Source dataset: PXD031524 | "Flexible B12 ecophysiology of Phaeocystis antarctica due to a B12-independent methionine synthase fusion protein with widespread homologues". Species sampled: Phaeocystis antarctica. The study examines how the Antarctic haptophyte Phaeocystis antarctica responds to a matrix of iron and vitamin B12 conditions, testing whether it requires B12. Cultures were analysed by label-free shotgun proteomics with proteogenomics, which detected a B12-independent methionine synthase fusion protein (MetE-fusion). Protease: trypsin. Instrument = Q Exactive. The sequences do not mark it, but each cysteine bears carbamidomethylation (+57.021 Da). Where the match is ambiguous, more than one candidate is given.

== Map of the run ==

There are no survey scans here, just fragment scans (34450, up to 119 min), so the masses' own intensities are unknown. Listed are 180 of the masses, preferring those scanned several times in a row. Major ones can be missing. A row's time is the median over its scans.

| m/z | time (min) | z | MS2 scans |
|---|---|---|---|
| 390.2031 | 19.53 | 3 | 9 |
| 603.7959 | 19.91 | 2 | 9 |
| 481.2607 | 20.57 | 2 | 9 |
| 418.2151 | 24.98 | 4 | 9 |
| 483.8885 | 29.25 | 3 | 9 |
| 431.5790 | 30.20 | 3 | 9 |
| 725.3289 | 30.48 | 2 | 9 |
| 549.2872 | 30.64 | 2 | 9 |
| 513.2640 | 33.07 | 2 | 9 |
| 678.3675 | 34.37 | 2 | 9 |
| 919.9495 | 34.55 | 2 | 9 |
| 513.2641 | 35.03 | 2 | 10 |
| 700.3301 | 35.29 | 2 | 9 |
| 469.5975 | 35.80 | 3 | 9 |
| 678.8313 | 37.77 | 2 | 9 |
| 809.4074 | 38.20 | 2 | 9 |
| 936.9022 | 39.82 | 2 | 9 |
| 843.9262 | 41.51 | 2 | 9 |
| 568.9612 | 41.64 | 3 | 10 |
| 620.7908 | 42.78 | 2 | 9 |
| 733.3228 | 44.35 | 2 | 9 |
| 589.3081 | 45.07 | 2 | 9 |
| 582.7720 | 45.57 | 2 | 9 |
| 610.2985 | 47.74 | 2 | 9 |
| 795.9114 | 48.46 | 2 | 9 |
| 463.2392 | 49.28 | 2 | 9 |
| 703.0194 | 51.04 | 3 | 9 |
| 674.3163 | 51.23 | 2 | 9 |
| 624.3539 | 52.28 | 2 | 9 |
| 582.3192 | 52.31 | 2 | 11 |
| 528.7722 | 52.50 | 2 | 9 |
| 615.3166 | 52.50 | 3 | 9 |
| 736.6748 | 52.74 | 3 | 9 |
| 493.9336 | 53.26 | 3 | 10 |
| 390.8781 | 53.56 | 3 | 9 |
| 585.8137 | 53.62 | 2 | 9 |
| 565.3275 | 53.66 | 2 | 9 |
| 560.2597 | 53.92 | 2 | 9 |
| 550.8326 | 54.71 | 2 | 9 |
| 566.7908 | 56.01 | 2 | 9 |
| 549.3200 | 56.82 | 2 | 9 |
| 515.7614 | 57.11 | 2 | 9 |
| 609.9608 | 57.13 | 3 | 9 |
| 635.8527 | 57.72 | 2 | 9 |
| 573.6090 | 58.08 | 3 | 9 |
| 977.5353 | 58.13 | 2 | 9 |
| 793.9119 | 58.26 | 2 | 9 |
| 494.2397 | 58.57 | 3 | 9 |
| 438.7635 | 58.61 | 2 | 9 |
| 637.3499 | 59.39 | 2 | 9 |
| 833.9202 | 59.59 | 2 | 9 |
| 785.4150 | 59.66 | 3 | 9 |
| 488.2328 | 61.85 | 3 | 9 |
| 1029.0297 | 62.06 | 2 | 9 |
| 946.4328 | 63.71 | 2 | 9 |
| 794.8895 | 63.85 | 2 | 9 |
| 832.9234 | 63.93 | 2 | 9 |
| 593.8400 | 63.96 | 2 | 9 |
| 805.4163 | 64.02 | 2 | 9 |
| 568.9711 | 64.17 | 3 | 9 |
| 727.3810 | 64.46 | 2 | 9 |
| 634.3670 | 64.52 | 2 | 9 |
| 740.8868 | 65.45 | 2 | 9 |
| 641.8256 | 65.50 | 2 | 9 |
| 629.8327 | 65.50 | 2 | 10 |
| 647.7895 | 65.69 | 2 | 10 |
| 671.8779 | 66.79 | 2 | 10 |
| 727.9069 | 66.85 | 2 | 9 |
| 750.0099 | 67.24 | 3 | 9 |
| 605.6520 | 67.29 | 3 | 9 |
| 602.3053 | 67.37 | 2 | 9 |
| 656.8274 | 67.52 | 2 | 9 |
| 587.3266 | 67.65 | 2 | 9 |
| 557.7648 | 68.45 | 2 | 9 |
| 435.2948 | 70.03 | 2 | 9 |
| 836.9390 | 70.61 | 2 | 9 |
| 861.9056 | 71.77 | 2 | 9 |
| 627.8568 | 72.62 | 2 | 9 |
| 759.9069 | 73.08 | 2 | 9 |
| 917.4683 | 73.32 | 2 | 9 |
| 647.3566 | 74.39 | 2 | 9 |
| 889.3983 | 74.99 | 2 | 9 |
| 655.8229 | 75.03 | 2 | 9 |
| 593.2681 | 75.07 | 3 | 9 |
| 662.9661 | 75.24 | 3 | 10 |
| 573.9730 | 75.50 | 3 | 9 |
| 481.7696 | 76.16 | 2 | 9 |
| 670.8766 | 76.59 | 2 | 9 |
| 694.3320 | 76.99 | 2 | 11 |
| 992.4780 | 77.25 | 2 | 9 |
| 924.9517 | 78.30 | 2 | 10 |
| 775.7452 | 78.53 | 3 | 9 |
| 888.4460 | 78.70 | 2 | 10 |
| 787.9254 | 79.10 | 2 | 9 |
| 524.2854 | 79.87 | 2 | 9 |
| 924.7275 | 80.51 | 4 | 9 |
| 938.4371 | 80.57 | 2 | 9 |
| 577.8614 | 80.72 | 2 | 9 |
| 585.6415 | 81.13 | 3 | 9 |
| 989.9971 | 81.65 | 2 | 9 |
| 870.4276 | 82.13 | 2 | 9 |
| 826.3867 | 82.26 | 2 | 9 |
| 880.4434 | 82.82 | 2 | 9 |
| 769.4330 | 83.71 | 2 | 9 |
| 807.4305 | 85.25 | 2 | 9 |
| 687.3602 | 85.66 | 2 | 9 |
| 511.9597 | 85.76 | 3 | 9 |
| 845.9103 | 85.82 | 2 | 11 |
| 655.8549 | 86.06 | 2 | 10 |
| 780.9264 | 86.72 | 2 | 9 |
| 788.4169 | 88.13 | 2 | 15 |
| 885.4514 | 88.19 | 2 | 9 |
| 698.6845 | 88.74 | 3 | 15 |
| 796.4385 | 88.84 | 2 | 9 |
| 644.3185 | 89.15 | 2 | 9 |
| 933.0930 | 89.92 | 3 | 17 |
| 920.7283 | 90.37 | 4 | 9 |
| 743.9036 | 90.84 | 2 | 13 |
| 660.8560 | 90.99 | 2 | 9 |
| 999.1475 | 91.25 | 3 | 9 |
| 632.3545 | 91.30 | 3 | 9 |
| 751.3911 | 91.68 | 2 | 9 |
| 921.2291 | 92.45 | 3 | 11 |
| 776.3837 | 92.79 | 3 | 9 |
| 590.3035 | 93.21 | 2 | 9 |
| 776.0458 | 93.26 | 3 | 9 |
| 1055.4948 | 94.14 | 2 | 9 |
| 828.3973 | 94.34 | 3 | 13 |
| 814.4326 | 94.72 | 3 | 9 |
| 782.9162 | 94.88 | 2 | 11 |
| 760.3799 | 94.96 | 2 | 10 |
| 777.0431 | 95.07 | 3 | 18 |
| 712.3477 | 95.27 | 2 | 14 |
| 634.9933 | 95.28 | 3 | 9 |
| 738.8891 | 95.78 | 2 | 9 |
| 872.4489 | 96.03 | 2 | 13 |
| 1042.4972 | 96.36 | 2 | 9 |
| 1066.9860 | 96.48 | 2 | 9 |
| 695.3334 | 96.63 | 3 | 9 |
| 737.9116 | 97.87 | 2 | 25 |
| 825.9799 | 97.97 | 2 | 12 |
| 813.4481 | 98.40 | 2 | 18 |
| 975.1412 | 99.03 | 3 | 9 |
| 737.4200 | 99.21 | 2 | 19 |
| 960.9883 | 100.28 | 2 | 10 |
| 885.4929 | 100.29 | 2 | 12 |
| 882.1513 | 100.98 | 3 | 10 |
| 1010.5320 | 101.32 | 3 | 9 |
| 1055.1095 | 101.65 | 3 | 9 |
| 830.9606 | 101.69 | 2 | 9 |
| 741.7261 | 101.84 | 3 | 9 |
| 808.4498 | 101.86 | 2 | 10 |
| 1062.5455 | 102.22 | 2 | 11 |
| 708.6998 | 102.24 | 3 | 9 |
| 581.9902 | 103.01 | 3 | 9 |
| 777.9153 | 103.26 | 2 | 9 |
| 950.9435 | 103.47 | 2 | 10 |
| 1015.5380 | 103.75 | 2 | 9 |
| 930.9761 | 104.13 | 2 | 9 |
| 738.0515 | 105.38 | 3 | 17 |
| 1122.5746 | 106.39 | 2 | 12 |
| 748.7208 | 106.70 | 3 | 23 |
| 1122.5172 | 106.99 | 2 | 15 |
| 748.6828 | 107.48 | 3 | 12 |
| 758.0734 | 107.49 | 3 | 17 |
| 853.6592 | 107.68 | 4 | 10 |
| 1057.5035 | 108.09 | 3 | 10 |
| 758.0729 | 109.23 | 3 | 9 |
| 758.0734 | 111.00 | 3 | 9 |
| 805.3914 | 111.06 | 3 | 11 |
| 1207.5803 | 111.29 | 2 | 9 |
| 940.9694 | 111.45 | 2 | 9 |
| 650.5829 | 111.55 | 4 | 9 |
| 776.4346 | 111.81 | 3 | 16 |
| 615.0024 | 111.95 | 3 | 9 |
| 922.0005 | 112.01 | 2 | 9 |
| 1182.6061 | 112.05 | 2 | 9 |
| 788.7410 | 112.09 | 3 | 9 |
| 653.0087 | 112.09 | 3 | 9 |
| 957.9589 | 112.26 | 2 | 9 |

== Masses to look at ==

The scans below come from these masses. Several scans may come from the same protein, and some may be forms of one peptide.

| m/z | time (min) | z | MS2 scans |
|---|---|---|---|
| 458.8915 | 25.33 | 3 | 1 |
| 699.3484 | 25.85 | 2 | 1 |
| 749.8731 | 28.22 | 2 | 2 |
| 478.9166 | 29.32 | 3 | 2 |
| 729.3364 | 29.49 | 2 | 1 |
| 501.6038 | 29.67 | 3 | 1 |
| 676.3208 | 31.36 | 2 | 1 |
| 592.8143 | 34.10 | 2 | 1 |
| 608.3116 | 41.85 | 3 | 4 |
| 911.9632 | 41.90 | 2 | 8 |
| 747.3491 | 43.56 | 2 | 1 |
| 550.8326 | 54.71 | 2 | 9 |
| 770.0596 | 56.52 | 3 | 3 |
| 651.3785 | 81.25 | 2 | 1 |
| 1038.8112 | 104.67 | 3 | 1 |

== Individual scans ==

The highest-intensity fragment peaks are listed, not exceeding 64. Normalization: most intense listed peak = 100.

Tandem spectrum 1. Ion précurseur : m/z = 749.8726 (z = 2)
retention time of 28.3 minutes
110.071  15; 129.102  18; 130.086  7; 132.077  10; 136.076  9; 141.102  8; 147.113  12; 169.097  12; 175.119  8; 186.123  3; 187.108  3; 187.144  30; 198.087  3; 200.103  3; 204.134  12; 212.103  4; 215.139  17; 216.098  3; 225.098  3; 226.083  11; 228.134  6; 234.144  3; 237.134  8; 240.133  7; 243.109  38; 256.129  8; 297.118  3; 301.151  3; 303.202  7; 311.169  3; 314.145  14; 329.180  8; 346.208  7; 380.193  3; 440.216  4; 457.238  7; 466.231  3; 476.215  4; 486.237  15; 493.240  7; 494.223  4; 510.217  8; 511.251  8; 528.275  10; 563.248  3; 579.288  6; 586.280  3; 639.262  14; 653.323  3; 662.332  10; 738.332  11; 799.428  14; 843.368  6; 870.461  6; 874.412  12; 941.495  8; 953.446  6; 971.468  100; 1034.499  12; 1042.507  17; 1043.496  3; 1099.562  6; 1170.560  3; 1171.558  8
What it could be: {"TLNQAPPDAEEVSK": "very strong, 99%"}
Protein: Eukaryotic translation initiation factor 5A (PANT1444_LOCUS20093, A0A6T7TZ18)
Ion assignments:
y_1 147.11
y_2 234.14
y_6 662.33
y_8 874.41
y_9 971.47
y_9^2 486.24
y_10 1042.51
y_11 1170.56
b_2 215.14
b_3 329.18
b_4 457.24
b_5 528.28
y_1-H2O 129.10
y_1-NH3 130.09
y_9-H2O 953.45
b_3-H2O 311.17
b_4-NH3 440.22
b_5-NH3 511.25
a_2 187.14
int. AP-CO 141.10
int. AP 169.10
int. VS 187.11
int. QA 200.10
int. LN 228.13
int. NQ 243.11
int. NQA 314.15
int. PPDAE 510.22
int. PPDAEE 639.26

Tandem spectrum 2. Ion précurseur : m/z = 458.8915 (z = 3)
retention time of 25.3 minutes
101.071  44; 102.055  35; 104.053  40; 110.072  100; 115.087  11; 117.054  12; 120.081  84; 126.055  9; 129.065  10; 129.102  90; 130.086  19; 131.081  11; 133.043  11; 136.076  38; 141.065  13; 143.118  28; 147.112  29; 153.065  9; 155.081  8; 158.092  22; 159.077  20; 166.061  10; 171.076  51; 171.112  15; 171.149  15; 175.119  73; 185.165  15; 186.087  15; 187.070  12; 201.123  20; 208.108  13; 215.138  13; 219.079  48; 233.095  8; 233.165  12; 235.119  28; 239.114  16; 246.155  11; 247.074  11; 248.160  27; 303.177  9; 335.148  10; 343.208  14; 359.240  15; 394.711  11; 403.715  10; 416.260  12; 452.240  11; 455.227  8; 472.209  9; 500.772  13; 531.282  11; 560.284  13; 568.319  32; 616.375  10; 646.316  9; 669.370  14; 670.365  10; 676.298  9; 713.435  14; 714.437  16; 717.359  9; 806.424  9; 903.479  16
What it could be: {"DMQPPHTPQPAR": "very strong, 99%"}
Protein: Protein kinase domain-containing protein (PANT1444_LOCUS2288, A0A7S0E308)
Ion assignments:
y_1 175.12
y_2 246.16
y_3 343.21
y_5 568.32
y_6 669.37
y_7 806.42
y_7^2 403.72
y_8 903.48
y_8^2 452.24
y_9^2 500.77
b_2 247.07
y_1-NH3 158.09
y_7-H2O^2 394.71
a_2 219.08
Q immonium 101.07
M immonium 104.05
H immonium 110.07

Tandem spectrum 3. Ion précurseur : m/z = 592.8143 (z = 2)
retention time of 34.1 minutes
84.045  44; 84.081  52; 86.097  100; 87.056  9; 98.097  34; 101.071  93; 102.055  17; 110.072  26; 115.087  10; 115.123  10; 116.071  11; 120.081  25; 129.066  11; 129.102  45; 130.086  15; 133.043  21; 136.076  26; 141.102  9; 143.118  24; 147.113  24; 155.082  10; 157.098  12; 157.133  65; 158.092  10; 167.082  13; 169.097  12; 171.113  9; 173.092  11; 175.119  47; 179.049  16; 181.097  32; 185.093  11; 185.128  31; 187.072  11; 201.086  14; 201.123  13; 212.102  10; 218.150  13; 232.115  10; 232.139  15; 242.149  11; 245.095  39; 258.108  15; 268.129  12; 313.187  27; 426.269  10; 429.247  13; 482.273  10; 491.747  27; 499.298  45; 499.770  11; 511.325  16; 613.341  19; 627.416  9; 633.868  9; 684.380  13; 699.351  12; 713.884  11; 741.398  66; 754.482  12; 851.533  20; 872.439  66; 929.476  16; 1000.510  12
What it could be: {"ALQMGANPNIR": "very strong, 99%"}
Protein: Uncharacterized protein (PANT1444_LOCUS7635, A0A7S0EGB2)
Ion assignments:
y_1 175.12
y_4 499.30
y_5 613.34
y_6 684.38
y_7 741.40
y_8 872.44
b_2 185.13
b_3 313.19
y_1-NH3 158.09
y_4-NH3 482.27
a_2 157.13
Q-NH3 immonium 84.05
L/I immonium 86.10
N immonium 87.06
Q immonium 101.07

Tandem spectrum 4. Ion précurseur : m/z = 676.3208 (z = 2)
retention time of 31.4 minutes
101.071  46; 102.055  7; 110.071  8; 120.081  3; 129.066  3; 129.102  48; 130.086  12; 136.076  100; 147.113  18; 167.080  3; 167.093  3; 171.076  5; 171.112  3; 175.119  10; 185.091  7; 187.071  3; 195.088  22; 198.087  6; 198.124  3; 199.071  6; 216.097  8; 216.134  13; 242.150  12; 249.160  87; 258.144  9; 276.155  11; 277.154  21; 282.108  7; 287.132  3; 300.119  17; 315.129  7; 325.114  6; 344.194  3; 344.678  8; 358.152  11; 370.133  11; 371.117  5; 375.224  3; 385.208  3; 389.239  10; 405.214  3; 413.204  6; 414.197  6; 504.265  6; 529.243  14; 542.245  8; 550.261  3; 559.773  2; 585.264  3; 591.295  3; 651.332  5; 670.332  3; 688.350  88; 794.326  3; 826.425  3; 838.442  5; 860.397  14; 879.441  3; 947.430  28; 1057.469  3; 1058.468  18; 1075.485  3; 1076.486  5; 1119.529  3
What it could be: {"YLQSGDPSDLEK": "very strong, 99%"}
Protein: asparagine synthase (glutamine-hydrolyzing) (PANT1444_LOCUS16946, A0A7S0HVZ3)
Ion assignments:
y_1 147.11
y_2 276.16
y_3 389.24
y_4 504.27
y_5 591.30
y_6 688.35
y_6^2 344.68
y_8 860.40
y_9 947.43
y_10 1075.49
b_2 277.15
b_3 405.21
b_10 1076.49
y_1-H2O 129.10
y_1-NH3 130.09
y_2-H2O 258.14
y_10-H2O 1057.47
y_10-H2O^2 529.24
b_10-H2O 1058.47
a_2 249.16
int. PS-H2O 167.08
int. PS 185.09
int. QS-H2O 198.09
int. QS 216.10
int. LQ 242.15
int. DPS-H2O 282.11
int. DPS 300.12
int. PSDL 413.20
int. PSDLE 542.25
Q immonium 101.07
E immonium 102.06
Y immonium 136.08

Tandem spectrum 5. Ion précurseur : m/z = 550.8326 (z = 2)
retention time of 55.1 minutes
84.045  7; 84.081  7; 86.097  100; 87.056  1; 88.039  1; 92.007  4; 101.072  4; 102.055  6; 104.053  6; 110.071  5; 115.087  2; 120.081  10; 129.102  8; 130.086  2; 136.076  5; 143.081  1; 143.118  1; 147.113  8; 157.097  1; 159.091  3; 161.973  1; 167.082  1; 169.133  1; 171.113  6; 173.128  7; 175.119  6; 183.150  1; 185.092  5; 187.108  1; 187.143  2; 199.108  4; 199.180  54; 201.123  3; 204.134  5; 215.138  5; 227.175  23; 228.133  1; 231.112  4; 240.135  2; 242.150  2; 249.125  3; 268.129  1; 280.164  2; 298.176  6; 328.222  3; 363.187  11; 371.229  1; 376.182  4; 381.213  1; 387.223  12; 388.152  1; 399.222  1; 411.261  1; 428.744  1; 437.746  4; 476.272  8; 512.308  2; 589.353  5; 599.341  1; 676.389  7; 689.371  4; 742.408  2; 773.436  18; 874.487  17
What it could be: {"LITPSIISEK": "very strong, 99%"}
Protein: 40S ribosomal protein S25 (PANT1444_LOCUS14758, A0A7S0HUB8)
Ion assignments:
y_1 147.11
y_3 363.19
y_4 476.27
y_5 589.35
y_6 676.39
y_7 773.44
y_7^2 387.22
y_8 874.49
y_8^2 437.75
b_2 227.18
b_3 328.22
b_5 512.31
y_1-H2O 129.10
y_1-NH3 130.09
y_8-H2O^2 428.74
a_2 199.18
int. PS-CO 157.10
int. PS-H2O 167.08
int. TP-CO 171.11
int. SI-CO 173.13
int. PS 185.09
int. IT-CO 187.14
int. TP 199.11
int. SI 201.12
int. IT 215.14
int. PSI-H2O 280.16
int. PSI 298.18
int. ITPS 399.22
int. PSII 411.26
E-H2O immonium 84.05
K-NH3 immonium 84.08
L/I immonium 86.10
E immonium 102.06

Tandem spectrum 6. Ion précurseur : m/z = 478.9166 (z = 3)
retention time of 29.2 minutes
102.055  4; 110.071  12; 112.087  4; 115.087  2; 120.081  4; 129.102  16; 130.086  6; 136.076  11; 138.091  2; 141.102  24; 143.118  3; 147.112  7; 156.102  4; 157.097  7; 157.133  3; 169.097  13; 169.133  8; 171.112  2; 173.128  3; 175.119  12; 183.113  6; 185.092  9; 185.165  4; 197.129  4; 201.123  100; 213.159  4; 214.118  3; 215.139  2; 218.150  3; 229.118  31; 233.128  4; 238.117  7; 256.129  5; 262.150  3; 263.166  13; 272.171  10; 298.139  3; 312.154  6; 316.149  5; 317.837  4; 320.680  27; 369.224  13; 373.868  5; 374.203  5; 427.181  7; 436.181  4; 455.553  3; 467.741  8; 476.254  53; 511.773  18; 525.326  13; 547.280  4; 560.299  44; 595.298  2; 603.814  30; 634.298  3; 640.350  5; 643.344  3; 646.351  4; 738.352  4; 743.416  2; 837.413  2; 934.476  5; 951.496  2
What it could be: {"DLSPAPVDDRPPR": "very strong, 99%"}
Protein: Uncharacterized protein (PANT1444_LOCUS7635, A0A7S0EGB2)
Ion assignments:
y_1 175.12
y_2 272.17
y_3 369.22
y_4 525.33
y_4^2 263.17
y_5 640.35
y_5^2 320.68
y_8 951.50
y_8^2 476.25
y_9^2 511.77
y_10^2 560.30
y_10^3 373.87
y_11^2 603.81
b_2 229.12
b_3 316.15
y_6-NH3 738.35
y_7-NH3 837.41
y_8-NH3 934.48
y_8-NH3^2 467.74
y_11-NH3^2 595.30
b_3-H2O 298.14
a_2 201.12
int. PA-CO 141.10
int. SP-CO 157.10
int. PA 169.10
int. PV-CO 169.13
int. SP 185.09
int. PV 197.13
int. SPA-H2O 238.12
int. SPA 256.13
int. PVD 312.15
int. PVDD 427.18
R-NH3 immonium 112.09
y_10^3 13C 374.20

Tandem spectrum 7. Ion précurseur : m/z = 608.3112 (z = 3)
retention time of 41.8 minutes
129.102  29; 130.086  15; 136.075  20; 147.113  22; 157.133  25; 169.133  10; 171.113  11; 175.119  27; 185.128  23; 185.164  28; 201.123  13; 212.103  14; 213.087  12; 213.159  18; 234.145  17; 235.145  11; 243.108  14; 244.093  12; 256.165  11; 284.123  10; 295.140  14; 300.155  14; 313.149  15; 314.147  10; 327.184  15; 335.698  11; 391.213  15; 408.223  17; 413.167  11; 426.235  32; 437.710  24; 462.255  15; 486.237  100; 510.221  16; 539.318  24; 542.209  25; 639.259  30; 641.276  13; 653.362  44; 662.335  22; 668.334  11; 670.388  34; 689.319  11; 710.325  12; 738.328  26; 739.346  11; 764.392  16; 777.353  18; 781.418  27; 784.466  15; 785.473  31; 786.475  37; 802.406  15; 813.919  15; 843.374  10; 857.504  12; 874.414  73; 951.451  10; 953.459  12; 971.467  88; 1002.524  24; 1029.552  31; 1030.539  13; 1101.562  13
Compared with scan 1, the neutral mass is about 324.18 Da heavier. Recurring here: that scan's y_1, y_2, y_6, y_8, y_9 and y_9^2. Shifted by that mass: scan 1's b_2 to 539.32 (b_5 here), b_3 to 653.36 (b_6 here), b_4 to 781.42 (b_7 here).
What it could be: {"LPNTLNQAPPDAEEVSK": "very strong, 99%"}
Protein: Eukaryotic translation initiation factor 5A (PANT1444_LOCUS20093, A0A6T7TZ18)
Ion assignments:
y_1 147.11
y_2 234.15
y_4 462.26
y_6 662.34
y_8 874.41
y_8^2 437.71
y_9 971.47
y_9^2 486.24
b_4 426.24
b_5 539.32
b_6 653.36
b_7 781.42
y_1-H2O 129.10
y_1-NH3 130.09
y_9-H2O 953.46
b_4-H2O 408.22
b_7-NH3 764.39
int. PN 212.10
int. PD 213.09
int. NQ 243.11
int. PDA 284.12
int. PNT-H2O 295.14
int. PNT 313.15
int. NQA 314.15
int. PDAE 413.17
int. PPDAE 510.22
int. PDAEE 542.21
int. PPDAEE 639.26
int. PDAEEV 641.28
int. PNTLNQ 668.33

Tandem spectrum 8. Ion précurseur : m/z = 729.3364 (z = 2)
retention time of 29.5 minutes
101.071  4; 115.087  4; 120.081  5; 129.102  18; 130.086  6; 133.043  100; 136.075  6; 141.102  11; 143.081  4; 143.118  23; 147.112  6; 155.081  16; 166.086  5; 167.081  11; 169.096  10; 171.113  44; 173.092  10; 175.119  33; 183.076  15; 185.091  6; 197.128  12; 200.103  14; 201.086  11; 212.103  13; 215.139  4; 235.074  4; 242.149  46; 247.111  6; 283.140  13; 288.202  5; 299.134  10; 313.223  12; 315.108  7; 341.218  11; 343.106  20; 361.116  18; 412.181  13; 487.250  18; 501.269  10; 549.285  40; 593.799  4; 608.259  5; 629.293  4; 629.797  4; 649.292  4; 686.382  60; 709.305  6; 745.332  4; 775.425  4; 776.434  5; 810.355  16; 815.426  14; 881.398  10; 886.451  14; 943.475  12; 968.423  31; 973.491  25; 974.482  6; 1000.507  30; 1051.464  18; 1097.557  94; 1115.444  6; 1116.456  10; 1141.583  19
What it could be: {"EACPGGAEPTEALR": "very strong, 99%"}
Protein: Glutaredoxin domain-containing protein (PANT1444_LOCUS4217, A0A7S0E6T8)
Ion assignments:
y_1 175.12
y_2 288.20
y_6 686.38
y_7 815.43
y_8 886.45
y_9 943.48
y_10 1000.51
y_11 1097.56
y_11^2 549.29
y_12^2 629.29
b_2 201.09
b_3 361.12
b_2-H2O 183.08
b_3-H2O 343.11
a_2 173.09
int. PGG 212.10
int. PGGA 283.14
int. PGGAE 412.18
C(cam) immonium 133.04
y_12^2 13C 629.80

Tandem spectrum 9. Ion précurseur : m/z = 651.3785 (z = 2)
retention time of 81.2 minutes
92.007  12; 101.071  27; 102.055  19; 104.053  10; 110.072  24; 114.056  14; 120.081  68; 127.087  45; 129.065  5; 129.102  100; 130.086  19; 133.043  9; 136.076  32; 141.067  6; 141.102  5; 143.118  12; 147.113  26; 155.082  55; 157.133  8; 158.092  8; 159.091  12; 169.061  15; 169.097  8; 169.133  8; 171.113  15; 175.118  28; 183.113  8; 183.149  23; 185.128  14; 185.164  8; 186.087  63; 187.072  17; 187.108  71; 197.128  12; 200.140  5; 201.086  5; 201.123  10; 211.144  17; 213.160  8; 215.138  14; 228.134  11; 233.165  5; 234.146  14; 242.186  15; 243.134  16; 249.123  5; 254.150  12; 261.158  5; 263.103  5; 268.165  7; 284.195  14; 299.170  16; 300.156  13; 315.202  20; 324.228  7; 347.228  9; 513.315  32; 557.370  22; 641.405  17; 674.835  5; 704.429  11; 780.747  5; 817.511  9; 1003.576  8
What it could be: {"LGQDALFPIISK": "very strong, 99%"}
Protein: Uncharacterized protein (PANT1444_LOCUS8497, A0A7S0HFU8)
Ion assignments:
y_1 147.11
y_2 234.15
y_3 347.23
y_5 557.37
y_6 704.43
y_7 817.51
y_9 1003.58
b_2 171.11
b_3 299.17
y_1-H2O 129.10
y_1-NH3 130.09
a_2 143.12
Q immonium 101.07
F immonium 120.08

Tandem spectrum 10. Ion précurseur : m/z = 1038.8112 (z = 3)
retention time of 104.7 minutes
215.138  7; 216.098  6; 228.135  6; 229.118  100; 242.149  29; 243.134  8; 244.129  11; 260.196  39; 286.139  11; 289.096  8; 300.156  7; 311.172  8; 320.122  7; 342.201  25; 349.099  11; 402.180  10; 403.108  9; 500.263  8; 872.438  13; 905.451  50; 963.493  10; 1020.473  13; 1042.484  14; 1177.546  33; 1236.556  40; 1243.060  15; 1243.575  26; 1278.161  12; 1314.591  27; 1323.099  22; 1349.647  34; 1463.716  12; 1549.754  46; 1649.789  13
What it could be: {"VELQCMGVDDDGFVSLLTDDGGMREDIK": "strong, 90%"}
Protein: Eukaryotic translation initiation factor 5A (PANT1444_LOCUS20093, A0A6T7TZ18)
Ion assignments:
y_2 260.20
y_8 905.45
y_9 1020.47
y_11 1236.56
y_12 1349.65
y_14 1549.75
y_22^2 1177.55
y_23^2 1243.06
y_24^2 1323.10
b_2 229.12
b_3 342.20
int. LT 215.14
int. LQ 242.15
int. EL 243.13
int. QC 289.10
int. DGF 320.12
int. CMG 349.10
int. LQC 402.18
int. DDDG 403.11

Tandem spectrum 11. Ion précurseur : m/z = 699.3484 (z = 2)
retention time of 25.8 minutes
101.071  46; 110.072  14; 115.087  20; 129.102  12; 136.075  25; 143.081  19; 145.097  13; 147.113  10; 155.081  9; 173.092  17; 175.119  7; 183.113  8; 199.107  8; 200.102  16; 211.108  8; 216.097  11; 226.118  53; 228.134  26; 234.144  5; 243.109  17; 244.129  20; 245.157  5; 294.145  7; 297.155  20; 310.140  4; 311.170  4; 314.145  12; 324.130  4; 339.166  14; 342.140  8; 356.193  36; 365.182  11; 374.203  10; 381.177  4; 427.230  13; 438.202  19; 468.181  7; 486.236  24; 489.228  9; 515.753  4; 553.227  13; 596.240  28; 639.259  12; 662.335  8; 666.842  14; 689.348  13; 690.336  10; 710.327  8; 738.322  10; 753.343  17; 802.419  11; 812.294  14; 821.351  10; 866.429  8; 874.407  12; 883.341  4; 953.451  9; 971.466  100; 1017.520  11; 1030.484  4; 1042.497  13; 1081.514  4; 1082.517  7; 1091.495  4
Relative to scan 1, this peptide measures about 101.05 Da lighter. Recurring here: that scan's y_1, y_2, y_6, y_8, y_9, y_9^2 and y_10. Moved by the same mass: scan 1's b_3 to 228.13 (b_2 here), b_4 to 356.19 (b_3 here), b_5 to 427.23 (b_4 here).
What it could be: {"LNQAPPDAEEVSK": "very strong, 99%"}
Protein: Eukaryotic translation initiation factor 5A (PANT1444_LOCUS20093, A0A6T7TZ18)
Ion assignments:
y_1 147.11
y_2 234.14
y_6 662.34
y_8 874.41
y_9 971.47
y_9^2 486.24
y_10 1042.50
b_2 228.13
b_3 356.19
b_4 427.23
y_1-H2O 129.10
y_9-H2O 953.45
b_2-NH3 211.11
b_3-NH3 339.17
precursor-H2O^2 690.34
int. QAP 297.16
int. PPD 310.14
int. NQA 314.15
int. APPD 381.18
int. PPDAEE 639.26
Q immonium 101.07

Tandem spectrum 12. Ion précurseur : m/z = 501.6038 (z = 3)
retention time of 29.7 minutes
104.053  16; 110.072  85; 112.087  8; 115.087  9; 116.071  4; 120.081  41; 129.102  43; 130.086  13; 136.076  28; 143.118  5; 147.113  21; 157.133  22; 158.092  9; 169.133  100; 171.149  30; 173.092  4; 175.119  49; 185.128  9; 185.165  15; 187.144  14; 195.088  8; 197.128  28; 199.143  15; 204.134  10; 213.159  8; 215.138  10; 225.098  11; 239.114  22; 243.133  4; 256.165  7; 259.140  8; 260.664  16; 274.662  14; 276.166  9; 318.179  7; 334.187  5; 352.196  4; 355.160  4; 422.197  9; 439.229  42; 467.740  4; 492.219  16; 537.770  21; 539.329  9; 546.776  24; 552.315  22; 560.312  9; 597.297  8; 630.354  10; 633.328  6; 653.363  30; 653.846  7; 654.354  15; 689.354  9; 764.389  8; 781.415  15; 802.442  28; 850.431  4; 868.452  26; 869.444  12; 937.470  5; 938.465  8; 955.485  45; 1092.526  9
What it could be: {"PVLTHSSQTIYTR": "very strong, 99%"}
Protein: 40S ribosomal protein S25 (PANT1444_LOCUS14758, A0A7S0HUB8)
Ion assignments:
y_1 175.12
y_2 276.17
y_3 439.23
y_4 552.32
y_5 653.36
y_6 781.42
y_7 868.45
y_8 955.49
y_9^2 546.78
y_10^2 597.30
y_11^2 653.85
b_2 197.13
b_5^2 274.66
b_6^2 318.18
b_8 850.43
y_1-NH3 158.09
y_2-NH3 259.14
y_3-NH3 422.20
y_6-NH3 764.39
y_8-H2O 937.47
y_8-NH3 938.47
y_9-H2O^2 537.77
b_9-NH3^2 467.74
a_2 169.13
int. VL-CO 185.17
int. LT-CO 187.14
int. VL 213.16
int. LT 215.14
int. HS 225.10
int. TH 239.11
int. LTH-H2O 334.19
int. LTH 352.20
H immonium 110.07
R-NH3 immonium 112.09
Y immonium 136.08

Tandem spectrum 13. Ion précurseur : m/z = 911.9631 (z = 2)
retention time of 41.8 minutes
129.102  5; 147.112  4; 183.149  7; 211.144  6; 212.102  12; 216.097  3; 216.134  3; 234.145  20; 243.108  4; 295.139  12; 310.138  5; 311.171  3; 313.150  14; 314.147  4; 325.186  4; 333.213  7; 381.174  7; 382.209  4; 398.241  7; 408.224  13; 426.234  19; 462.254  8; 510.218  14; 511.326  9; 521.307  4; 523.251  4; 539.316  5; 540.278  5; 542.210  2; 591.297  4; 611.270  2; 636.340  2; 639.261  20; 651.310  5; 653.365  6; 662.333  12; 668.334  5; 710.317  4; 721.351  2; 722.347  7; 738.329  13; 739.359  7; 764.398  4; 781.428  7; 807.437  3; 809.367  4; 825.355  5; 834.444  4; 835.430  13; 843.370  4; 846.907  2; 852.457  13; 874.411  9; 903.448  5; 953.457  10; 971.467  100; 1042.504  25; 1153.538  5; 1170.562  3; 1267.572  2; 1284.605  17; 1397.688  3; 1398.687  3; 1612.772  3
Same neutral mass as scan 7, at another charge and at about the same time. Shared peaks include that scan's b_5, b_6, y_1, y_2, y_4, y_6, y_8 and y_9.
What it could be: {"LPNTLNQAPPDAEEVSK": "very strong, 99%"}
Protein: Eukaryotic translation initiation factor 5A (PANT1444_LOCUS20093, A0A6T7TZ18)
Ion assignments:
y_1 147.11
y_2 234.15
y_3 333.21
y_4 462.25
y_5 591.30
y_6 662.33
y_8 874.41
y_9 971.47
y_10 1042.50
y_11 1170.56
y_12 1284.61
y_13 1397.69
y_15 1612.77
b_2 211.14
b_3 325.19
b_4 426.23
b_5 539.32
b_6 653.37
b_8 852.46
y_1-H2O 129.10
y_2-H2O 216.13
y_9-H2O 953.46
y_11-NH3 1153.54
y_12-NH3 1267.57
y_16-NH3^2 846.91
b_4-H2O 408.22
b_5-H2O 521.31
b_6-NH3 636.34
b_7-NH3 764.40
b_8-H2O 834.44
b_8-NH3 835.43
a_2 183.15
a_4 398.24
a_5 511.33
precursor-NH3^2 903.45
int. PN 212.10
int. NT 216.10
int. NQ 243.11
int. PNT-H2O 295.14
int. PPD 310.14
int. PNT 313.15
int. NQA 314.15
int. APPD 381.17
int. PPDAE 510.22
int. PNTLN 540.28
int. PDAEE 542.21
int. PPDAEE 639.26
int. PNTLNQ 668.33
y_13 13C 1398.69

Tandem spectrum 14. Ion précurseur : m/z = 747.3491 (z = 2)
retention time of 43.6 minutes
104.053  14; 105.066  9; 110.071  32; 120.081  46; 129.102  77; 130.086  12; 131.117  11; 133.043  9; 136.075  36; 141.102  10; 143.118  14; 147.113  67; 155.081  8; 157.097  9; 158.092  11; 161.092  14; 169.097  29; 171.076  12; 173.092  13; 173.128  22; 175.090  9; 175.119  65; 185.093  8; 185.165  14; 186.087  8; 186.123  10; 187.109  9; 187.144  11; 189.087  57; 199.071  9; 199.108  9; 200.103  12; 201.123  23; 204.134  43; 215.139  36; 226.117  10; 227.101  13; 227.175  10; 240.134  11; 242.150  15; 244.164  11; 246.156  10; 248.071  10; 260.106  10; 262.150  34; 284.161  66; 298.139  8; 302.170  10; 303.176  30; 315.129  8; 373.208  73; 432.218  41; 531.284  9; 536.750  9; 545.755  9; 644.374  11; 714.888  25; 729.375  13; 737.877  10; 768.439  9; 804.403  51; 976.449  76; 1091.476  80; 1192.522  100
What it could be: {"TSITDGDCLVEGAR": "very strong, 99%"}
Protein: CSD domain-containing protein (PANT1444_LOCUS8378, A0A7S0HIK6)
Ion assignments:
y_1 175.12
y_2 246.16
y_3 303.18
y_4 432.22
y_5 531.28
y_6 644.37
y_7 804.40
y_9 976.45
y_10 1091.48
y_11 1192.52
b_2 189.09
b_3 302.17
y_1-NH3 158.09
b_2-H2O 171.08
b_3-H2O 284.16
a_2 161.09
int. SI-CO 173.13
int. IT-CO 187.14
int. SI 201.12
int. IT 215.14
C(cam) immonium 133.04

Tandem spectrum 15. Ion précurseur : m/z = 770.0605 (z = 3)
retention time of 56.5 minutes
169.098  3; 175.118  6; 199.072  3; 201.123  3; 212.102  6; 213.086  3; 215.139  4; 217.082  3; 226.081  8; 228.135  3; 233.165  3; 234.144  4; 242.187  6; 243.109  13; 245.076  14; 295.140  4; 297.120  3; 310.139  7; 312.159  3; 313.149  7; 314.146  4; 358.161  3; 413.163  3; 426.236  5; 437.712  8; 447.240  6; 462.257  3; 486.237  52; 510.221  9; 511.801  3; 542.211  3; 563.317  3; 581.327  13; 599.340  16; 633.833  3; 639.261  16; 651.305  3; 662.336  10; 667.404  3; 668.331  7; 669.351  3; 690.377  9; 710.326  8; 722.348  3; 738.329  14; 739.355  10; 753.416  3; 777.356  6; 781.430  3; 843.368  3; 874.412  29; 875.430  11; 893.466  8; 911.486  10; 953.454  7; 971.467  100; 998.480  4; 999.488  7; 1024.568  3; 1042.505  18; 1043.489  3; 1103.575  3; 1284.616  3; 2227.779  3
Relative to scan 7, this peptide measures about 485.25 Da heavier. Recurring here: that scan's y_2, y_4, y_6, y_8, y_8^2, y_9 and y_9^2. Moved by the same mass: that scan's b_4 to 911.49 (b_8 here), b_5 to 1024.57 (b_9 here).
What it could be: {"EDIKLPNTLNQAPPDAEEVSK": "very strong, 99%"}
Protein: Eukaryotic translation initiation factor 5A (PANT1444_LOCUS20093, A0A6T7TZ18)
Ion assignments:
y_2 234.14
y_4 462.26
y_6 662.34
y_7 777.36
y_8 874.41
y_8^2 437.71
y_9 971.47
y_9^2 486.24
y_10 1042.51
y_12 1284.62
b_2 245.08
b_3 358.16
b_5 599.34
b_8 911.49
b_9 1024.57
b_11^2 633.83
b_12^2 669.35
y_9-H2O 953.45
b_5-H2O 581.33
b_8-H2O 893.47
b_8-H2O^2 447.24
a_2 217.08
int. AP 169.10
int. PN 212.10
int. PD 213.09
int. TL 215.14
int. LN 228.14
int. IK 242.19
int. NQ 243.11
int. PNT-H2O 295.14
int. PPD 310.14
int. PNT 313.15
int. NQA 314.15
int. LPNT 426.24
int. PPDAE 510.22
int. PDAEE 542.21
int. PPDAEE 639.26
int. PNTLNQ 668.33

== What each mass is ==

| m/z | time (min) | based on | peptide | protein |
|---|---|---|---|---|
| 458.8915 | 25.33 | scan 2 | DMQPPHTPQPAR | Protein kinase domain-containing protein (A0A7S0E308) |
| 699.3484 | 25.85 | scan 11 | LNQAPPDAEEVSK | Eukaryotic translation initiation factor 5A (A0A6T7TZ18) |
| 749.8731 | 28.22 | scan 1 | TLNQAPPDAEEVSK | Eukaryotic translation initiation factor 5A (A0A6T7TZ18) |
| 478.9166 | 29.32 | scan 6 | DLSPAPVDDRPPR | Uncharacterized protein (A0A7S0EGB2) |
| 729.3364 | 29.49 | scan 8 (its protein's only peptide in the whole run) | EACPGGAEPTEALR | Glutaredoxin domain-containing protein (A0A7S0E6T8) (rests on one peptide) |
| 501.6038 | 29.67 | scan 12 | PVLTHSSQTIYTR | 40S ribosomal protein S25 (A0A7S0HUB8) |
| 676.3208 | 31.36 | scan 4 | YLQSGDPSDLEK | asparagine synthase (glutamine-hydrolyzing) (A0A7S0HVZ3) |
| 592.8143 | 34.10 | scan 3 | ALQMGANPNIR | Uncharacterized protein (A0A7S0EGB2) |
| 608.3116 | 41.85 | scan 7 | LPNTLNQAPPDAEEVSK | Eukaryotic translation initiation factor 5A (A0A6T7TZ18) |
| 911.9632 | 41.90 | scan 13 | LPNTLNQAPPDAEEVSK | Eukaryotic translation initiation factor 5A (A0A6T7TZ18) |
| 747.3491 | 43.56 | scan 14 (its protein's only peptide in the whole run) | TSITDGDCLVEGAR | CSD domain-containing protein (A0A7S0HIK6) (rests on one peptide) |
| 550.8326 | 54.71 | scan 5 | LITPSIISEK | 40S ribosomal protein S25 (A0A7S0HUB8) |
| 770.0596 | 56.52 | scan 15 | EDIKLPNTLNQAPPDAEEVSK | Eukaryotic translation initiation factor 5A (A0A6T7TZ18) |
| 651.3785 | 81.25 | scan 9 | LGQDALFPIISK | Uncharacterized protein (A0A7S0HFU8) |
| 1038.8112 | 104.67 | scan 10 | VELQCMGVDDDGFVSLLTDDGGMREDIK | Eukaryotic translation initiation factor 5A (A0A6T7TZ18) |

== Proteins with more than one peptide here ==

- Scans 1, 7, 10, 11, 13 and 15: 5 peptides of Eukaryotic translation initiation factor 5A (PANT1444_LOCUS20093, A0A6T7TZ18). These scans cover residues 89-133 of its 166 residues.
- Scans 3 and 6: 2 peptides of Uncharacterized protein (PANT1444_LOCUS7635, A0A7S0EGB2). These scans cover residues 128-140 and 165-175 of its 319 residues.
- Scans 5 and 12: 2 peptides of 40S ribosomal protein S25 (PANT1444_LOCUS14758, A0A7S0HUB8). These scans cover residues 77-86 and 109-121 of its 125 residues.